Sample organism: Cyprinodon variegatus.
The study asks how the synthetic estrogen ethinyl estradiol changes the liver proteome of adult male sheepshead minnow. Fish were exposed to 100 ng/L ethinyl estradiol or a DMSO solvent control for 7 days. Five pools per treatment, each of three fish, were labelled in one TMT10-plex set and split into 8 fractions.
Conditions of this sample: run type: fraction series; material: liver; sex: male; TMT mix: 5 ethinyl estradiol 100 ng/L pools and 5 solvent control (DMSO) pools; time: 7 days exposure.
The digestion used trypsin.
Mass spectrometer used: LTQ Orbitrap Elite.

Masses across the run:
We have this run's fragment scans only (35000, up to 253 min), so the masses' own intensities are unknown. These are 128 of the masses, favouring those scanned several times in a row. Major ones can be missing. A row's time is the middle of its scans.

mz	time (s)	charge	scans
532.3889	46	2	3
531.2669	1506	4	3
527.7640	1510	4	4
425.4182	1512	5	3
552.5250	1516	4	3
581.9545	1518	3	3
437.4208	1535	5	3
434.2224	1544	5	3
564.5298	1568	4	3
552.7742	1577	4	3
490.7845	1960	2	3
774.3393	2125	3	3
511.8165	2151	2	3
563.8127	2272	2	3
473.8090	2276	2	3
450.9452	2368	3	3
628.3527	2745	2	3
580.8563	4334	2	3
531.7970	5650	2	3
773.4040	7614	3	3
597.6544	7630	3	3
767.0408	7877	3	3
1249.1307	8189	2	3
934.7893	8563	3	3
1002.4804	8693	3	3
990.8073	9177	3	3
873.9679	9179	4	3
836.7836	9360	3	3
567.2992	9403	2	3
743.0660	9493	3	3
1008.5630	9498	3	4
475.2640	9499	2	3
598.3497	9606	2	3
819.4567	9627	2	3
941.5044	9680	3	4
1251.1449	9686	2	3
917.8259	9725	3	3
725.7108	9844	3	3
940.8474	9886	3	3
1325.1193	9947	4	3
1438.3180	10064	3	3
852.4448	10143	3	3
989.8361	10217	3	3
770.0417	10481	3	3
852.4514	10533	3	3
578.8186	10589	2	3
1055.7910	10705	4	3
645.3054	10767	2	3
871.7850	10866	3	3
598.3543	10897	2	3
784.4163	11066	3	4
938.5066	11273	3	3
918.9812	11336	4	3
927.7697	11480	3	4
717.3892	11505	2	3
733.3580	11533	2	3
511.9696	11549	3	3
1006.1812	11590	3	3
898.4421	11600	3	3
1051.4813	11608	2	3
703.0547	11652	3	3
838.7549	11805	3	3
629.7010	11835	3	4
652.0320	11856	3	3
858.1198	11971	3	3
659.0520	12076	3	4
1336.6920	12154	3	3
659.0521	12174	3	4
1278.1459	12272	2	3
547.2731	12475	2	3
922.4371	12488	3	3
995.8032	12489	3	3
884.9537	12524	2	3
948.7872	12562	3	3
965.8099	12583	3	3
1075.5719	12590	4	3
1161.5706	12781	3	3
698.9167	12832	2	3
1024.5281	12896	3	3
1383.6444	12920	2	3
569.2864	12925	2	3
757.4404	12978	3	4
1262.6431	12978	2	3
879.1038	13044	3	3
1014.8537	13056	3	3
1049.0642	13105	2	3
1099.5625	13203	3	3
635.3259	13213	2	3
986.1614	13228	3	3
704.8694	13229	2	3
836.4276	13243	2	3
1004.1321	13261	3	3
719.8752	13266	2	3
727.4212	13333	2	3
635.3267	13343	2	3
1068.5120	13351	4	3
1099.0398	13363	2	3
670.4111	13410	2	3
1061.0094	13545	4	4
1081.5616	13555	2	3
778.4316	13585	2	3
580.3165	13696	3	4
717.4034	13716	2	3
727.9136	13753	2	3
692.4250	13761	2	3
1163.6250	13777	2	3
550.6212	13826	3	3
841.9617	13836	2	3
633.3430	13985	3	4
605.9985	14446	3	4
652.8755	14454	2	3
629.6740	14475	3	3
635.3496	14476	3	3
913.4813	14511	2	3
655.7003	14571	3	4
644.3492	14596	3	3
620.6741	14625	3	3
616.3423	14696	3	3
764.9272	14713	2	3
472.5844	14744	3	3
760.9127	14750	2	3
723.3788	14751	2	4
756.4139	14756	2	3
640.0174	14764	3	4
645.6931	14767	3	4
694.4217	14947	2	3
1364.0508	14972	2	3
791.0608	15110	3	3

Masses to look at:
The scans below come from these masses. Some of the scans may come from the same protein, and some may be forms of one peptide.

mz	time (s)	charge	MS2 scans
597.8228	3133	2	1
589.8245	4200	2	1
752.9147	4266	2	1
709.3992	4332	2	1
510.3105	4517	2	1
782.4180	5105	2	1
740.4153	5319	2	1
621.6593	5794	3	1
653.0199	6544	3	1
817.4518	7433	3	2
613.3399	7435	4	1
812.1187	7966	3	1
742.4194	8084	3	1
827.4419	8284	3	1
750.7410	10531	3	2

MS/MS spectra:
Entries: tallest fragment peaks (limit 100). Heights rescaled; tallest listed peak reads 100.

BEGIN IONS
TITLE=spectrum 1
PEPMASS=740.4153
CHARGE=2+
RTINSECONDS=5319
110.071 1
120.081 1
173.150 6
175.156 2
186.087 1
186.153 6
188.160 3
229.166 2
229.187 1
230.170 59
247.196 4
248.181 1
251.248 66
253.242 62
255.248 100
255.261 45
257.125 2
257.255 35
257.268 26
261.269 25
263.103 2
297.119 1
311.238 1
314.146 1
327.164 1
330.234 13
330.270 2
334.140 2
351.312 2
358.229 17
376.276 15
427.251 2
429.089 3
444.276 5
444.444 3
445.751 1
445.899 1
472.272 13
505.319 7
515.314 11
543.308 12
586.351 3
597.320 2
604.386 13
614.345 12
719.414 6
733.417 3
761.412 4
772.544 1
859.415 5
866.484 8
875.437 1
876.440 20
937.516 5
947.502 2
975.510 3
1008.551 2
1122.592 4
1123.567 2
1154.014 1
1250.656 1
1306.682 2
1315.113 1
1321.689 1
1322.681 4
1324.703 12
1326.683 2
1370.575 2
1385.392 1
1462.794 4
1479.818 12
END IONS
Interpreted peaks: 376.276 y1 +K(tmt), 505.319 y2 +E, 604.386 y3 +V, 719.414 y4 +D, 866.484 y5 +F, 937.516 y6 +A, 1008.551 y7 +A, 1122.592 y8 +N, 358.229 b1 +(tmt)-Q, 472.272 b2 +N, 543.308 b3 +A, 614.345 b4 +A, 761.412 b5 +F, 876.440 b6 +D, 975.510 b7 +V, 597.320 b4-NH3, 859.415 b6-NH3, 330.234 a1, 444.276 a2, 515.314 a3, 586.351 a4, 733.417 a5, 1479.818 precursor, 257.125 int(NAA), 334.140 int(AFD), 120.081 imm. F, 230.170 tag ion
Best hit: (tmt)-QNAAFDVEK(tmt) - 0.99
From: Acyl-coenzyme A oxidase (A0A3Q2D1G6)

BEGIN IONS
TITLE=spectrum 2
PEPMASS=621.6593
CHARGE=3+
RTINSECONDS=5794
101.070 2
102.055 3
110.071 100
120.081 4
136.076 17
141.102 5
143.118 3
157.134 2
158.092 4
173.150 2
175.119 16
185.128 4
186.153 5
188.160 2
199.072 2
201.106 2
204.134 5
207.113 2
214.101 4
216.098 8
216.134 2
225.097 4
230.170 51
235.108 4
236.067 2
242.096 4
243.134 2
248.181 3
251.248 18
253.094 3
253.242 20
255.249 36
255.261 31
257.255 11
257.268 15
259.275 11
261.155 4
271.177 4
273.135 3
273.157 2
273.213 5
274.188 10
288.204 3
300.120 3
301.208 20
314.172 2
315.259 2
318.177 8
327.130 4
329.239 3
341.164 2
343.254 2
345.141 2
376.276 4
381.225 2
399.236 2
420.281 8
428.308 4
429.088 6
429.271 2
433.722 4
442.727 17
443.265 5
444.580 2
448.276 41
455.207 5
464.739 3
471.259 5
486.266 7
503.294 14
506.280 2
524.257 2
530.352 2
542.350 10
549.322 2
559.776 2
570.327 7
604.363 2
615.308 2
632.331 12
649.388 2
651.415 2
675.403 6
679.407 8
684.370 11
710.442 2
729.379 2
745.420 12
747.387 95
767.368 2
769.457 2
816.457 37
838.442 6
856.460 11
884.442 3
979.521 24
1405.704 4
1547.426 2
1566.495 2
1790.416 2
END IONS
Interpreted peaks: 175.119 y1 +R, 288.204 y2 +I, 503.294 y4 +SQ, 632.331 y5 +E, 745.420 y6 +I, 816.457 y7 +A, 979.521 y8 +Y, 301.208 b1 +(tmt)-A, 448.276 b2 +F, 747.387 b5 +PSD, 884.442 b6 +H, 442.727 b6(2+), 524.257 b7(2+) +Y, 559.776 b8(2+) +A, 158.092 y1-NH3, 271.177 y2-NH3, 399.236 y3-NH3, 486.266 y4-NH3, 615.308 y5-NH3, 729.379 b5-H2O, 433.722 b6-H2O(2+), 273.213 a1, 420.281 a2, 157.134 int(AI-CO), 185.128 int(AI), 207.113 int(YA-CO), 216.098 int(SQ), 225.097 int(DH-CO), 235.108 int(YA), 243.134 int(IE), 253.094 int(DH), 300.120 int(PSD), 314.172 int(AIE), 327.130 int(ESQ-H2O), 345.141 int(ESQ), 101.070 imm. Q, 102.055 imm. E, 110.071 imm. H, 120.081 imm. F, 136.076 imm. Y, 230.170 tag ion
Best hit: (tmt)-AFPSDHYAIESQIR - 0.99
From: Kynureninase (KYNU, A0A3Q2EKS6)

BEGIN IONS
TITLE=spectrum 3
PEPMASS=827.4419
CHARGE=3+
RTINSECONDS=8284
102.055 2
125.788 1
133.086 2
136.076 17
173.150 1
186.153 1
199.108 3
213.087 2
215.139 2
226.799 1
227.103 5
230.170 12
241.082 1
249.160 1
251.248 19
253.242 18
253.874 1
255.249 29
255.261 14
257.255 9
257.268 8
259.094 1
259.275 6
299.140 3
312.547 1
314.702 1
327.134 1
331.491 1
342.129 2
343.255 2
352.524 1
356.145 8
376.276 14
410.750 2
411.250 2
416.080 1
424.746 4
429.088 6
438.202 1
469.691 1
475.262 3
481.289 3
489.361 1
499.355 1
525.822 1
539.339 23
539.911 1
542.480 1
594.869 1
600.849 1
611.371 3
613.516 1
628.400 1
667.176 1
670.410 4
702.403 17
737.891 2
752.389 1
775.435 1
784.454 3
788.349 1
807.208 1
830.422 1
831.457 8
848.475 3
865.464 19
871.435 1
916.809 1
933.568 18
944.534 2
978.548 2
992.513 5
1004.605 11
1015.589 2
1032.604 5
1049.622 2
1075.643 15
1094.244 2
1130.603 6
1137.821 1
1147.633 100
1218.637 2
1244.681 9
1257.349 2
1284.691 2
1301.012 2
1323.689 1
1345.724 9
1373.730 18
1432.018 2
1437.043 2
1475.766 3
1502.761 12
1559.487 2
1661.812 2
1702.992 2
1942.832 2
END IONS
Interpreted peaks: 376.276 y1 +K(tmt), 539.339 y2 +Y, 702.403 y3 +Y, 865.464 y4 +Y, 978.548 y5 +I, 343.255 b1 +(tmt)-L, 499.355 b2 +R, 628.400 b3 +E, 314.702 b3(2+), 848.475 b5 +YG, 424.746 b5(2+), 481.289 b6(2+) +I, 1032.604 b7 +A, 1147.633 b8 +D, 1244.681 b9 +P, 1373.730 b10 +E, 1502.761 b11 +E, 1218.637 y7-H2O, 611.371 b3-NH3, 831.457 b5-NH3, 944.534 b6-NH3, 1015.589 b7-NH3, 1130.603 b8-NH3, 1004.605 a7, 1345.724 a10, 199.108 int(PE-CO), 213.087 int(DP), 227.103 int(PE), 241.082 int(EE-H2O), 259.094 int(EE), 299.140 int(YY-CO), 327.134 int(YY), 342.129 int(DPE), 356.145 int(PEE), 102.055 imm. E, 136.076 imm. Y, 230.170 tag ion
Best hit: (tmt)-LREYGIADPEEIYYYK(tmt) - 0.99
From: Acyl-coenzyme A oxidase (A0A3Q2D1G6)

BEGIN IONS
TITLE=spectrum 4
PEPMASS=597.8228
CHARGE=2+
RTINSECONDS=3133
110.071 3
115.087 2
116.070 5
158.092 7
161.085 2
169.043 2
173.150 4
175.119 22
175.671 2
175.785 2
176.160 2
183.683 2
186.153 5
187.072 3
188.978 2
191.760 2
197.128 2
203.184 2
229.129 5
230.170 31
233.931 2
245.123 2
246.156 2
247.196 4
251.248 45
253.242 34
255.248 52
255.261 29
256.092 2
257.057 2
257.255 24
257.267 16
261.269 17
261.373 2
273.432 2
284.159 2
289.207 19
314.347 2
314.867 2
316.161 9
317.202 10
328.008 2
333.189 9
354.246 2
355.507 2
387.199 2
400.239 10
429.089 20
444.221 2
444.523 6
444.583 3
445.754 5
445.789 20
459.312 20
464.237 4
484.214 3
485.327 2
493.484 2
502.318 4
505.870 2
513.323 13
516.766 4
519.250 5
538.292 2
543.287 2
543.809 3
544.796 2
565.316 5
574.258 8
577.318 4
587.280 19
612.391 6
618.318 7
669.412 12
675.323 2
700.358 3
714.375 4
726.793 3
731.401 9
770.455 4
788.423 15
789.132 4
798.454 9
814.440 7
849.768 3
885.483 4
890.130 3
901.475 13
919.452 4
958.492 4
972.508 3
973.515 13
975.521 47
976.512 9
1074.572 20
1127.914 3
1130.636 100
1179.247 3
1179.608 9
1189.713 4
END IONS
Interpreted peaks: 175.119 y1 +R, 246.156 y2 +A, 333.189 y3 +S, 519.250 y5 +GE, 618.318 y6 +V, 731.401 y7 +I, 317.202 b1 +(tmt)-S, 464.237 b2 +M(ox), 577.318 b3 +I, 158.092 y1-NH3, 229.129 y2-NH3, 316.161 y3-NH3, 444.221 y4-H2O, 714.375 y7-NH3, 814.440 y8-CH4SO, 400.239 b2-CH4SO, 513.323 b3-CH4SO, 612.391 b4-CH4SO, 669.412 b5-CH4SO, 798.454 b6-CH4SO, 885.483 b7-CH4SO, 289.207 a1, 230.170 tag ion
Best hit: (tmt)-SM(ox)IVGESAR - 0.90
From: Acyl-coenzyme A oxidase (A0A3Q2D1G6)

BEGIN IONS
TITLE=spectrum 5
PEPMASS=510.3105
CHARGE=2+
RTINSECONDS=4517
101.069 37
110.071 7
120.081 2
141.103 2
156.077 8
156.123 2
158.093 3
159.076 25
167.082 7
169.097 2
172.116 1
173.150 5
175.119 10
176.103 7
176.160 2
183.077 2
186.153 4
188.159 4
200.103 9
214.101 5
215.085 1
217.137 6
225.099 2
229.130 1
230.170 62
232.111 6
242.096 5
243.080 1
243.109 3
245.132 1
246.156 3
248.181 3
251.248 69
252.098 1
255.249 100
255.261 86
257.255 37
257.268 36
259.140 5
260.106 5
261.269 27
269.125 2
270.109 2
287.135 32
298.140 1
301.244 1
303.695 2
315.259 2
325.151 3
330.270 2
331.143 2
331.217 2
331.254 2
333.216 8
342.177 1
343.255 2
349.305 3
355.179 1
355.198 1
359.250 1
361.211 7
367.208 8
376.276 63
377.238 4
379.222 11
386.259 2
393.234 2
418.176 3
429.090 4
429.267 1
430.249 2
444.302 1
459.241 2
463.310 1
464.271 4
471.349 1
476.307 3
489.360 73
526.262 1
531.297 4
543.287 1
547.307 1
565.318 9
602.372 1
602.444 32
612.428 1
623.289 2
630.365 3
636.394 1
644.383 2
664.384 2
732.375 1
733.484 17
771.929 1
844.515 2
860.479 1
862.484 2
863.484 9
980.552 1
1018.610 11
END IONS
Interpreted peaks: 376.276 y1 +K(tmt), 489.360 y2 +L, 602.444 y3 +I, 733.484 y4 +M, 159.076 b2 +SA, 287.135 b3 +Q, 418.176 b4 +M, 359.250 y1-NH3, 471.349 y2-H2O, 844.515 y5-NH3, 269.125 b3-H2O, 270.109 b3-NH3, 259.140 a3, 331.143 int(AQM), 101.069 imm. Q, 230.170 tag ion
Best hit: SAQMILK(tmt) - 0.98
From: Acyl-coenzyme A oxidase (A0A3Q2D1G6)

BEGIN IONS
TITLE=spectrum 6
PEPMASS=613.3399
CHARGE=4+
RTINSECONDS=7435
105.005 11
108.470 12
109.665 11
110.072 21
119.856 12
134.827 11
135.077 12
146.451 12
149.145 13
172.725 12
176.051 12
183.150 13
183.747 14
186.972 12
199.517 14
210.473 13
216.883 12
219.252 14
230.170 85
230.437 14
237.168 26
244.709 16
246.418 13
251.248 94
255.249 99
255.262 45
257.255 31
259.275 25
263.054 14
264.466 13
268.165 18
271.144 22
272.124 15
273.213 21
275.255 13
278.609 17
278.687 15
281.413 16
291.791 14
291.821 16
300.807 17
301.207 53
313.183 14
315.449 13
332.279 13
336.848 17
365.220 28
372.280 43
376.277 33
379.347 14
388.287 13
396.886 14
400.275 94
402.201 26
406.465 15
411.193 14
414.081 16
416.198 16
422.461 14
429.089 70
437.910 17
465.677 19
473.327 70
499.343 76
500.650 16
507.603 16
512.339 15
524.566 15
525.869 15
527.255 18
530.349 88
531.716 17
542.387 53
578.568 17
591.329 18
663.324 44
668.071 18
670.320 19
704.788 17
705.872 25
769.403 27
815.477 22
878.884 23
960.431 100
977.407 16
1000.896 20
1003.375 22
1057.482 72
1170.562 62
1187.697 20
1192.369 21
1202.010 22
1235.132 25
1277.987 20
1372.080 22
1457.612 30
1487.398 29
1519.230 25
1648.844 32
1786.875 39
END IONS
Interpreted peaks: 376.277 y1 +K(tmt), 473.327 y2 +P, 237.168 y2(2+), 530.349 y3 +G, 815.477 y6 +GDI, 416.198 b5(2+), 960.431 b6 +E, 1057.482 b7 +P, 1170.562 b8 +L, 512.339 y3-H2O, 110.072 imm. H, 230.170 tag ion
Best hit: (tmt)-DM(ox)TTHEPLPGIVVGDIGPK(tmt) - 0.90
From: Acyl-coenzyme A oxidase (A0A3Q2D1G6)

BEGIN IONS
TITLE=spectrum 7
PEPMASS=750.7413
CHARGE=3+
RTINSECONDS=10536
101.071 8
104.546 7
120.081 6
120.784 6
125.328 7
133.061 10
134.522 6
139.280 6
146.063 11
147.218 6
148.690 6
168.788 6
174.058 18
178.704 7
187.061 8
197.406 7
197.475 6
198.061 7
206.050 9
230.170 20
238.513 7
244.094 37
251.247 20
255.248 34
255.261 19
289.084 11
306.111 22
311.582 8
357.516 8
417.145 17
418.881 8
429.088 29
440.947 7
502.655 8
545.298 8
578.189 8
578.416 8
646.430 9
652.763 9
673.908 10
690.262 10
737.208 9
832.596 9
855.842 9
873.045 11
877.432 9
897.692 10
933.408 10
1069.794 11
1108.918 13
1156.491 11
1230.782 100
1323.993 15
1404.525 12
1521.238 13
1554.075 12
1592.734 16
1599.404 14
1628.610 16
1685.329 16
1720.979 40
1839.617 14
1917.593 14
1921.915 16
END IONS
Interpreted peaks: 832.596 y3 +VK(tmt)K(tmt), 1230.782 y7, 1720.979 y11, 174.058 b1 +(ac)-M, 289.084 b2 +D, 417.145 b3 +Q, 146.063 a1, 101.071 imm. Q, 120.081 imm. F, 230.170 tag ion
Best hit: (ac)-MDQLFDLDPTEAVK(tmt)K(tmt) - 0.90
From: Kynureninase (KYNU, A0A3Q2EKS6)

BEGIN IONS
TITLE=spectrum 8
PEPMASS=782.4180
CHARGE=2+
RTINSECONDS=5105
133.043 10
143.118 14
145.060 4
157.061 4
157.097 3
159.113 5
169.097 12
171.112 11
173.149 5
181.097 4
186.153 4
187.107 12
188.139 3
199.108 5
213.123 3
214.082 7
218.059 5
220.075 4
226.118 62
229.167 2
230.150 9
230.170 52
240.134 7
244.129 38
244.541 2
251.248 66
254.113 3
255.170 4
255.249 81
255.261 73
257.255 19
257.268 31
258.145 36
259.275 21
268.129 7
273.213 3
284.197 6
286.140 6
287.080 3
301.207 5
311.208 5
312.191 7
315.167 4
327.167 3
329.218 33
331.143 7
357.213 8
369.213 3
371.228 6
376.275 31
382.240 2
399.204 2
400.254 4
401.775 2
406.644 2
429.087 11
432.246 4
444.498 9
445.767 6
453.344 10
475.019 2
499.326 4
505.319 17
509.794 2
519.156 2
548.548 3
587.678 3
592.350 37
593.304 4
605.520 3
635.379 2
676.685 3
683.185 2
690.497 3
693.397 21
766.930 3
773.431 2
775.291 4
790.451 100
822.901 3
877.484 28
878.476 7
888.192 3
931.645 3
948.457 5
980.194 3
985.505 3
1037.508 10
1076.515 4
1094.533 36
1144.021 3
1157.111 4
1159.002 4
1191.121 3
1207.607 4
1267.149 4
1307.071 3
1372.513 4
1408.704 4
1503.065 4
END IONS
Interpreted peaks: 376.275 y1 +K(tmt), 505.319 y2 +E, 592.350 y3 +S, 693.397 y4 +T, 790.451 y5 +P, 877.484 y6 +S, 1037.508 y7 +C(cam), 1094.533 y8 +G, 1207.607 y9 +L, 187.107 b2 +VS, 244.129 b3 +G, 357.213 b4 +L, 773.431 y5-NH3, 1076.515 y8-H2O, 169.097 b2-H2O, 226.118 b3-H2O, 159.113 a2, 329.218 a4, 240.134 int(SGL-H2O), 258.145 int(SGL), 268.129 int(SPT-H2O), 284.197 int(GLL), 286.140 int(SPT), 331.143 int(LGC(cam)), 371.228 int(SGLL), 133.043 imm. C(cam), 230.170 tag ion
Best hit: VSGLLGC(cam)SPTSEK(tmt) - 0.99
From: Kynureninase (KYNU, A0A3Q2EKS6)

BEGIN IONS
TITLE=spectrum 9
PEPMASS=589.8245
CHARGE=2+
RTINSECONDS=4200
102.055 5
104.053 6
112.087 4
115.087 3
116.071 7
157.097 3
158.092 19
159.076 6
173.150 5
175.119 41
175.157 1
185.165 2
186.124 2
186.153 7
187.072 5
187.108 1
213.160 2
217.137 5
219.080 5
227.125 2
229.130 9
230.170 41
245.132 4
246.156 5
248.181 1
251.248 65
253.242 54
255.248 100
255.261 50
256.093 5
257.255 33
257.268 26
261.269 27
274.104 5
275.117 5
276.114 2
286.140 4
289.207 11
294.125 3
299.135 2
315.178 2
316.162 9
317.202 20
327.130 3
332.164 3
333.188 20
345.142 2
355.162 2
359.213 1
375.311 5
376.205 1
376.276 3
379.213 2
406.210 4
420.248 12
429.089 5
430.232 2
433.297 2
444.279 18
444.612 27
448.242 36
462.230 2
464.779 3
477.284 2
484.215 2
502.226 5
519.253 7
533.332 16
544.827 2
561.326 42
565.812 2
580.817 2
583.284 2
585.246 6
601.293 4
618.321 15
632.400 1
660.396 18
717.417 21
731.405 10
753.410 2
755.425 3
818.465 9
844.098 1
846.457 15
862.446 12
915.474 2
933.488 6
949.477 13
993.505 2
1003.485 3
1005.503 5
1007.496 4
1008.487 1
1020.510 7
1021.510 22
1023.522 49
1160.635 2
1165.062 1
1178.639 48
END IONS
Against scan 4, the neutral mass is about 16.00 Da lighter. Recurring here: that scan's b1, y1, y2, y3, y5, y6 and y7. Shifted by that mass: scan 4's b2 to 448.242, b3 to 561.326.
Interpreted peaks: 175.119 y1 +R, 246.156 y2 +A, 333.188 y3 +S, 462.230 y4 +E, 519.253 y5 +G, 618.321 y6 +V, 731.405 y7 +I, 862.446 y8 +M, 317.202 b1 +(tmt)-S, 448.242 b2 +M, 561.326 b3 +I, 660.396 b4 +V, 717.417 b5 +G, 846.457 b6 +E, 933.488 b7 +S, 158.092 y1-NH3, 229.130 y2-NH3, 315.178 y3-H2O, 316.162 y3-NH3, 502.226 y5-NH3, 601.293 y6-NH3, 430.232 b2-H2O, 915.474 b7-H2O, 289.207 a1, 420.248 a2, 533.332 a3, 632.400 a4, 818.465 a6, 580.817 precursor-H2O(2+), 1178.639 precursor, 256.093 int(GES-H2O), 274.104 int(GES), 286.140 int(VGE), 345.142 int(GESA), 102.055 imm. E, 104.053 imm. M, 112.087 imm. R-NH3, 230.170 tag ion
Best hit: (tmt)-SMIVGESAR - 0.99
From: Acyl-coenzyme A oxidase (A0A3Q2D1G6)

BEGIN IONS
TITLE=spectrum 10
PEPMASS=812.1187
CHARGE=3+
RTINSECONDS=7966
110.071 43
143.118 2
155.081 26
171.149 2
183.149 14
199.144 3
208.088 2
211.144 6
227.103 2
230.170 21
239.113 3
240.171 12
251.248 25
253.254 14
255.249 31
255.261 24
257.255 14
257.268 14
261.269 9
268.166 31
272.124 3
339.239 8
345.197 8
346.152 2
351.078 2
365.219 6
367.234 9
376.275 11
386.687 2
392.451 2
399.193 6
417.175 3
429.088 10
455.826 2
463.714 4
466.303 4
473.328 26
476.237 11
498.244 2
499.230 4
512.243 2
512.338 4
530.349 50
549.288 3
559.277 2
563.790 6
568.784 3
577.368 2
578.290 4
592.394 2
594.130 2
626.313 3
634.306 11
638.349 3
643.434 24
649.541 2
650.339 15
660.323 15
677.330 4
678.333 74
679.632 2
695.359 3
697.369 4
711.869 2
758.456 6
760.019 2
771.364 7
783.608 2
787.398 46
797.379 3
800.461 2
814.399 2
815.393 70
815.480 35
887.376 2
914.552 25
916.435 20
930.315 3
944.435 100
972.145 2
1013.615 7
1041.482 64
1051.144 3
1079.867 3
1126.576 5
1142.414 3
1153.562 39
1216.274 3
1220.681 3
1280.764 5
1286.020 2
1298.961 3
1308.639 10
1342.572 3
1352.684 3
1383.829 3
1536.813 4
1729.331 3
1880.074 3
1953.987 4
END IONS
Relative to scan 6, this peptide measures about 16.00 Da lighter. Shared peaks include scan 6's y1, y2, y3 and y6. Moved by the same mass: scan 6's b6 to 944.435, b7 to 1041.482.
Interpreted peaks: 376.275 y1 +K(tmt), 473.328 y2 +P, 530.349 y3 +G, 643.434 y4 +I, 758.456 y5 +D, 815.480 y6 +G, 914.552 y7 +V, 1013.615 y8 +V, 1280.764 y11 +PGI, 345.197 b1 +(tmt)-D, 476.237 b2 +M, 678.333 b4 +TT, 815.393 b5 +H, 944.435 b6 +E, 1041.482 b7 +P, 626.313 b9(2+) +LP, 1308.639 b10 +G, 512.338 y3-H2O, 559.277 b3-H2O, 660.323 b4-H2O, 797.379 b5-H2O, 399.193 b5-H2O(2+), 463.714 b6-H2O(2+), 512.243 b7-H2O(2+), 568.784 b8-H2O(2+), 549.288 a3, 650.339 a4, 787.398 a5, 916.435 a6, 155.081 int(PG), 171.149 int(VV-CO), 183.149 int(PL-CO), 199.144 int(VV), 211.144 int(PL), 227.103 int(EP), 239.113 int(TH), 268.166 int(LPG), 272.124 int(VGD), 365.219 int(PLPG), 367.234 int(PGIV), 466.303 int(PGIVV), 577.368 int(PLPGIV), 110.071 imm. H, 230.170 tag ion
Best hit: (tmt)-DMTTHEPLPGIVVGDIGPK(tmt) - 0.99
From: Acyl-coenzyme A oxidase (A0A3Q2D1G6)

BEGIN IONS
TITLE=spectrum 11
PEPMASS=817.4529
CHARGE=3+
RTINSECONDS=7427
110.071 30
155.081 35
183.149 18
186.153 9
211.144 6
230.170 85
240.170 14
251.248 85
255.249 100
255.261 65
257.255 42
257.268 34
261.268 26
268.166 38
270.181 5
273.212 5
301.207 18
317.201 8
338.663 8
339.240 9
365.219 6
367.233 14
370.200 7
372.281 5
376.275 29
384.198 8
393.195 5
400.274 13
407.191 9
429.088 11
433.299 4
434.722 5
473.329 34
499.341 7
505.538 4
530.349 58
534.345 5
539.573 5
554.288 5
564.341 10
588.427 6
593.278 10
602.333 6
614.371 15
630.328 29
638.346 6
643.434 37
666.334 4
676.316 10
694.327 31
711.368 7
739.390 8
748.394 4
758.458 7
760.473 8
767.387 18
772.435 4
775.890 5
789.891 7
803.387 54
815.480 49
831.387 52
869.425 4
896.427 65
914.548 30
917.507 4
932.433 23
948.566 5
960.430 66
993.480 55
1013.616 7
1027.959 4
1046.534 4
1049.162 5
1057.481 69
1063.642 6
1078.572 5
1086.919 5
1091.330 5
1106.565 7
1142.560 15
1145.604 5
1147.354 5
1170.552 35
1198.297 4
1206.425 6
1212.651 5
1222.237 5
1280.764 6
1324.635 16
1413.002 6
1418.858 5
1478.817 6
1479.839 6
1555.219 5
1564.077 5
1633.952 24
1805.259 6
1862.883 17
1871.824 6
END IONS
Same neutral mass as scan 6, at another charge and at about the same time. Shared peaks include that scan's b6, b7, b8, y1, y2, y3 and y6.
Interpreted peaks: 376.275 y1 +K(tmt), 473.329 y2 +P, 530.349 y3 +G, 643.434 y4 +I, 758.458 y5 +D, 815.480 y6 +G, 914.548 y7 +V, 1013.616 y8 +V, 1280.764 y11 +PGI, 593.278 b3 +(tmt)-DM(ox)T, 694.327 b4 +T, 831.387 b5 +H, 960.430 b6 +E, 1057.481 b7 +P, 1170.552 b8 +L, 1324.635 b10 +PG, 630.328 b4-CH4SO, 676.316 b4-H2O, 767.387 b5-CH4SO, 407.191 b5-H2O(2+), 896.427 b6-CH4SO, 993.480 b7-CH4SO, 1106.565 b8-CH4SO, 317.201 a1, 666.334 a4, 803.387 a5, 932.433 a6, 268.166 int(LPG), 270.181 int(GIV), 365.219 int(PLPG), 367.233 int(PGIV), 110.071 imm. H, 230.170 tag ion
Best hit: (tmt)-DM(ox)TTHEPLPGIVVGDIGPK(tmt) - 0.99
From: Acyl-coenzyme A oxidase (A0A3Q2D1G6)

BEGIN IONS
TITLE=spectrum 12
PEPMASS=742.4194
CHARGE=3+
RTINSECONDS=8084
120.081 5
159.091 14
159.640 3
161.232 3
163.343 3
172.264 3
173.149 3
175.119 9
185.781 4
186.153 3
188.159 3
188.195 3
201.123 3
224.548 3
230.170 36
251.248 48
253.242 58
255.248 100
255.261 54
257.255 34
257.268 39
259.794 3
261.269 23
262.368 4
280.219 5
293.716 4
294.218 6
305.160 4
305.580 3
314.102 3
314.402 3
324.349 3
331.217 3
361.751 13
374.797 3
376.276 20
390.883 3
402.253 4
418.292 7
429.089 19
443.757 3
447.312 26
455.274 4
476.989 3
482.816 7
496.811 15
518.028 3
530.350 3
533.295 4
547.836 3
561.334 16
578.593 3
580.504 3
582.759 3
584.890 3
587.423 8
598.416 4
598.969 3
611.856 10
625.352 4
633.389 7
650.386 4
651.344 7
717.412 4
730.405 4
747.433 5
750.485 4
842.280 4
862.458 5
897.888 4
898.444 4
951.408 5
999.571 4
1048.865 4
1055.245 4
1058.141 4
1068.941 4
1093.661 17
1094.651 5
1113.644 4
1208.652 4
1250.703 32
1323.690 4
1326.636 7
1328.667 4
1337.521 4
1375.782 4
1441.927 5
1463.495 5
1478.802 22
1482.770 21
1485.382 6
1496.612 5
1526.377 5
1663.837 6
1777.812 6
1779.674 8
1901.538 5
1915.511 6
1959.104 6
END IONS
Interpreted peaks: 376.276 y1 +K(tmt), 447.312 y2 +A, 633.389 y3 +W, 747.433 y4 +N, 862.458 y5 +D, 587.423 b1 +(tmt)-K(tmt), 294.218 b1(2+), 750.485 b2 +Y, 496.811 b4(2+) +LE, 561.334 b5(2+) +E, 1250.703 b6 +E, 1478.802 b8 +LD, 730.405 y4-NH3, 159.091 imm. W, 230.170 tag ion
Best hit: (tmt)-K(tmt)YLEEELDNWAK(tmt) - 0.99
From: Kynureninase (KYNU, A0A3Q2EKS6)

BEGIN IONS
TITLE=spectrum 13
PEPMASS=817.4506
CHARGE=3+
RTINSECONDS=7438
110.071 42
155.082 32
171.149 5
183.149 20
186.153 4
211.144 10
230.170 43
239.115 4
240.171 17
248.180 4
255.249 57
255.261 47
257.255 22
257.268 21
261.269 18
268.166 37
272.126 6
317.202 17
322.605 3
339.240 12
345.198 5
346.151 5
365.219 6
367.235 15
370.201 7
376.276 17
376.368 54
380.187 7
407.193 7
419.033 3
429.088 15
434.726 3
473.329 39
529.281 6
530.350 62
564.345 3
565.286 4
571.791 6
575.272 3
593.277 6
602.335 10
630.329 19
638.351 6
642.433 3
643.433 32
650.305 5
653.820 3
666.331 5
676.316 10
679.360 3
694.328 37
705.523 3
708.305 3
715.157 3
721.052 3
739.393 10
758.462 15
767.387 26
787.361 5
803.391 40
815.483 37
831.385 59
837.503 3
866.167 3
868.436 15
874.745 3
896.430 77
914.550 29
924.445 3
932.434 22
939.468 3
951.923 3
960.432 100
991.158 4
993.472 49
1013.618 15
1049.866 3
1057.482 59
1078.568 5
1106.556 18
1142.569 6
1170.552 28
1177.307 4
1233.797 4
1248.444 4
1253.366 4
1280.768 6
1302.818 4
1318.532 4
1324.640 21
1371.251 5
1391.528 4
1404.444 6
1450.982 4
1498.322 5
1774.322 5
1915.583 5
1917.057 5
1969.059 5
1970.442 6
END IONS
The same neutral mass as scan 6, at another charge and at about the same time. Shared peaks include that scan's b6, b7, y1, y2, y3 and y6.
Interpreted peaks: 376.276 y1 +K(tmt), 473.329 y2 +P, 530.350 y3 +G, 643.433 y4 +I, 758.462 y5 +D, 815.483 y6 +G, 914.550 y7 +V, 1013.618 y8 +V, 1280.768 y11 +PGI, 345.198 b1 +(tmt)-D, 593.277 b3 +M(ox)T, 694.328 b4 +T, 831.385 b5 +H, 960.432 b6 +E, 1057.482 b7 +P, 1324.640 b10 +LPG, 529.281 b3-CH4SO, 575.272 b3-H2O, 630.329 b4-CH4SO, 676.316 b4-H2O, 767.387 b5-CH4SO, 407.193 b5-H2O(2+), 896.430 b6-CH4SO, 653.820 b10-H2O(2+), 317.202 a1, 565.286 a3, 666.331 a4, 803.391 a5, 932.434 a6, 155.082 int(PG), 183.149 int(PL-CO), 211.144 int(PL), 239.115 int(TH), 268.166 int(LPG), 272.126 int(VGD), 365.219 int(PLPG), 367.235 int(PGIV), 110.071 imm. H, 230.170 tag ion
Best hit: (tmt)-DM(ox)TTHEPLPGIVVGDIGPK(tmt) - 0.99
From: Acyl-coenzyme A oxidase (A0A3Q2D1G6)

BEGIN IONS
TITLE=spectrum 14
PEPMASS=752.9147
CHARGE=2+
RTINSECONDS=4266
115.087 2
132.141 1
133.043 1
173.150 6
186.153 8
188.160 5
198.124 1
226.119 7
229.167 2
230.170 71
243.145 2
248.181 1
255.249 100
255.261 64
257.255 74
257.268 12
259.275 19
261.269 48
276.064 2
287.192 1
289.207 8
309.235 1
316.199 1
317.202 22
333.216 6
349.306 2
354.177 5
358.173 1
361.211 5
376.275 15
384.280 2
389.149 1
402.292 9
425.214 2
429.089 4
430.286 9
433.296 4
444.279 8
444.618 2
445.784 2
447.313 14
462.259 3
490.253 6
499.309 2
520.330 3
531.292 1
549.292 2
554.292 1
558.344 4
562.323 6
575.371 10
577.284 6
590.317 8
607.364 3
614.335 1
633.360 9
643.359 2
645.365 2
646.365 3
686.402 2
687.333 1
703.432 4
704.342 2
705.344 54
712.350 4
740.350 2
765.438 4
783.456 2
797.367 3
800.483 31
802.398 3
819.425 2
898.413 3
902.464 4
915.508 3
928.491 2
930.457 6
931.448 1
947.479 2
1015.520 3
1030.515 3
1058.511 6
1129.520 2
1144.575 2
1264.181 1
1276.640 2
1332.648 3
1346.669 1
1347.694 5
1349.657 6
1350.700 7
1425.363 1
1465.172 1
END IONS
Interpreted peaks: 376.275 y1 +K(tmt), 447.313 y2 +A, 575.371 y3 +Q, 703.432 y4 +Q, 800.483 y5 +P, 915.508 y6 +D, 317.202 b1 +(tmt)-S, 430.286 b2 +L, 590.317 b3 +C(cam), 705.344 b4 +D, 802.398 b5 +P, 930.457 b6 +Q, 1058.511 b7 +Q, 558.344 y3-NH3, 686.402 y4-NH3, 783.456 y5-NH3, 687.333 b4-H2O, 289.207 a1, 402.292 a2, 562.323 a3, 902.464 a6, 1030.515 a7, 354.177 int(PQQ), 389.149 int(LC(cam)D), 425.214 int(PQQA), 133.043 imm. C(cam), 230.170 tag ion
Best hit: (tmt)-SLC(cam)DPQQAK(tmt) - 0.99
From: Acyl-coenzyme A oxidase (A0A3Q2D1G6)

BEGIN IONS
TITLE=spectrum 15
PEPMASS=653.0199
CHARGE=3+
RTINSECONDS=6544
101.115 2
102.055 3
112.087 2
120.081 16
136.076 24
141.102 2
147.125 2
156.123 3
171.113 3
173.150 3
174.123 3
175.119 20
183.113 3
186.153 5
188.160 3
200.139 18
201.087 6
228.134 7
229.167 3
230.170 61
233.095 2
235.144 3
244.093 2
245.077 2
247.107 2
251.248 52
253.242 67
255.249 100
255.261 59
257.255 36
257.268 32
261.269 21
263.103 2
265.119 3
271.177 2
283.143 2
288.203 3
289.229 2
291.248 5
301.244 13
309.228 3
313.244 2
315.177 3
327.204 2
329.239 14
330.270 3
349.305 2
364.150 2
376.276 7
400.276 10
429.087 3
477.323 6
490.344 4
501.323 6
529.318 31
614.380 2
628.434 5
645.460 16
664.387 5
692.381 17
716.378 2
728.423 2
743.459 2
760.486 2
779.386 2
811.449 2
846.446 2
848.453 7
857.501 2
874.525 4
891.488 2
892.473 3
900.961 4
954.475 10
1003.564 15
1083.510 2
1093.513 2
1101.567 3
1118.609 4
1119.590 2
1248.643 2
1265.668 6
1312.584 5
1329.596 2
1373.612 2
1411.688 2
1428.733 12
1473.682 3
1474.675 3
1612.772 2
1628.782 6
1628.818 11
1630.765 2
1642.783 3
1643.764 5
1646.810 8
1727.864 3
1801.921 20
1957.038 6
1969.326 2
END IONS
Interpreted peaks: 175.119 y1 +R, 288.203 y2 +L, 645.460 y3 +K(tmt), 760.486 y4 +D, 874.525 y5 +N, 1003.564 y6 +E, 1118.609 y7 +D, 1265.668 y8 +F, 1428.733 y9 +Y, 779.386 y10(2+) +E, 1628.818 y11 +A, 329.239 b1 +(tmt)-V, 400.276 b2 +A, 529.318 b3 +E, 692.381 b4 +Y, 954.475 b6 +FD, 1083.510 b7 +E, 1312.584 b9 +ND, 271.177 y2-NH3, 628.434 y3-NH3, 743.459 y4-NH3, 857.501 y5-NH3, 1101.567 y7-NH3, 1248.643 y8-NH3, 301.244 a1, 501.323 a3, 664.387 a4, 1957.038 precursor, 364.150 int(AEY), 716.378 int(ENDK(tmt)), 102.055 imm. E, 112.087 imm. R-NH3, 120.081 imm. F, 136.076 imm. Y, 230.170 tag ion
Best hit: (tmt)-VAEYFDENDK(tmt)LR - 0.99
From: Kynureninase (KYNU, A0A3Q2EKS6)

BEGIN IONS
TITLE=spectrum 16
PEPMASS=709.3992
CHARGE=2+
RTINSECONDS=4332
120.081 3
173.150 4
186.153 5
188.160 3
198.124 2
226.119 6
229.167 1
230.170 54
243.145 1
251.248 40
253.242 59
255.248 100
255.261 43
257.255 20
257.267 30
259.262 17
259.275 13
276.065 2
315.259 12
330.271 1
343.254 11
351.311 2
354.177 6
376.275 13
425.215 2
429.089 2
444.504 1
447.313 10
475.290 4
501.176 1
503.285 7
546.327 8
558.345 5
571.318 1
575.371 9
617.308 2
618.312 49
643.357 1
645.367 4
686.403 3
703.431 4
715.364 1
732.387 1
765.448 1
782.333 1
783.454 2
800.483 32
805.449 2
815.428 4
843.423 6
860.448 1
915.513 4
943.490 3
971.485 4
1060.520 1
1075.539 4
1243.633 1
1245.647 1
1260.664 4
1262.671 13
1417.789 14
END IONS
Compared with scan 14, this peptide measures about 87.03 Da lighter. Recurring here: that scan's y1, y2, y3, y4, y5 and y6. Shifted by that mass: that scan's b2 to 343.254 (b1 here), b3 to 503.285 (b2 here), b4 to 618.312 (b3 here), b5 to 715.364 (b4 here), b6 to 843.423 (b5 here).
Interpreted peaks: 376.275 y1 +K(tmt), 447.313 y2 +A, 575.371 y3 +Q, 703.431 y4 +Q, 800.483 y5 +P, 915.513 y6 +D, 1075.539 y7 +C(cam), 343.254 b1 +(tmt)-L, 503.285 b2 +C(cam), 618.312 b3 +D, 715.364 b4 +P, 843.423 b5 +Q, 971.485 b6 +Q, 558.345 y3-NH3, 686.403 y4-NH3, 783.454 y5-NH3, 315.259 a1, 475.290 a2, 815.428 a5, 943.490 a6, 1417.789 precursor, 354.177 int(PQQ), 425.215 int(PQQA), 501.176 int(C(cam)DPQ), 230.170 tag ion
Best hit: (tmt)-LC(cam)DPQQAK(tmt) - 0.99
From: Acyl-coenzyme A oxidase (A0A3Q2D1G6)

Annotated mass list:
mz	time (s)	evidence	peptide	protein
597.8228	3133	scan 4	(tmt)-SM(ox)IVGESAR	Acyl-coenzyme A oxidase (A0A3Q2D1G6)
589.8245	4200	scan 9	(tmt)-SMIVGESAR	Acyl-coenzyme A oxidase (A0A3Q2D1G6)
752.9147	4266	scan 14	(tmt)-SLC(cam)DPQQAK(tmt)	Acyl-coenzyme A oxidase (A0A3Q2D1G6)
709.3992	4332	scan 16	(tmt)-LC(cam)DPQQAK(tmt)	Acyl-coenzyme A oxidase (A0A3Q2D1G6)
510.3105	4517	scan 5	SAQMILK(tmt)	Acyl-coenzyme A oxidase (A0A3Q2D1G6)
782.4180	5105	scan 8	VSGLLGC(cam)SPTSEK(tmt)	KYNU
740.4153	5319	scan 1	(tmt)-QNAAFDVEK(tmt)	Acyl-coenzyme A oxidase (A0A3Q2D1G6)
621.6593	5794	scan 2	(tmt)-AFPSDHYAIESQIR	KYNU
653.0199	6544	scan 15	(tmt)-VAEYFDENDK(tmt)LR	KYNU
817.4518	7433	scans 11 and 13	(tmt)-DM(ox)TTHEPLPGIVVGDIGPK(tmt)	Acyl-coenzyme A oxidase (A0A3Q2D1G6)
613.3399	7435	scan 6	(tmt)-DM(ox)TTHEPLPGIVVGDIGPK(tmt)	Acyl-coenzyme A oxidase (A0A3Q2D1G6)
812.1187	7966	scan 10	(tmt)-DMTTHEPLPGIVVGDIGPK(tmt)	Acyl-coenzyme A oxidase (A0A3Q2D1G6)
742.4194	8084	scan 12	(tmt)-K(tmt)YLEEELDNWAK(tmt)	KYNU
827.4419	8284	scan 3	(tmt)-LREYGIADPEEIYYYK(tmt)	Acyl-coenzyme A oxidase (A0A3Q2D1G6)
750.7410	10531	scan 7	(ac)-MDQLFDLDPTEAVK(tmt)K(tmt)	KYNU

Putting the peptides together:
- Scans 1, 3, 4, 5, 6, 9, 10, 11, 13, 14 and 16: 7 peptides of Acyl-coenzyme A oxidase (A0A3Q2D1G6). These scans cover residues 10-18, 67-89, 113-121, 211-229 and 283-291 of its 661 residues.
- Scans 2, 7, 8, 12 and 15: 5 peptides of Kynureninase (KYNU, A0A3Q2EKS6). These scans cover residues 1-40, 85-96 and 164-177 of its 463 residues.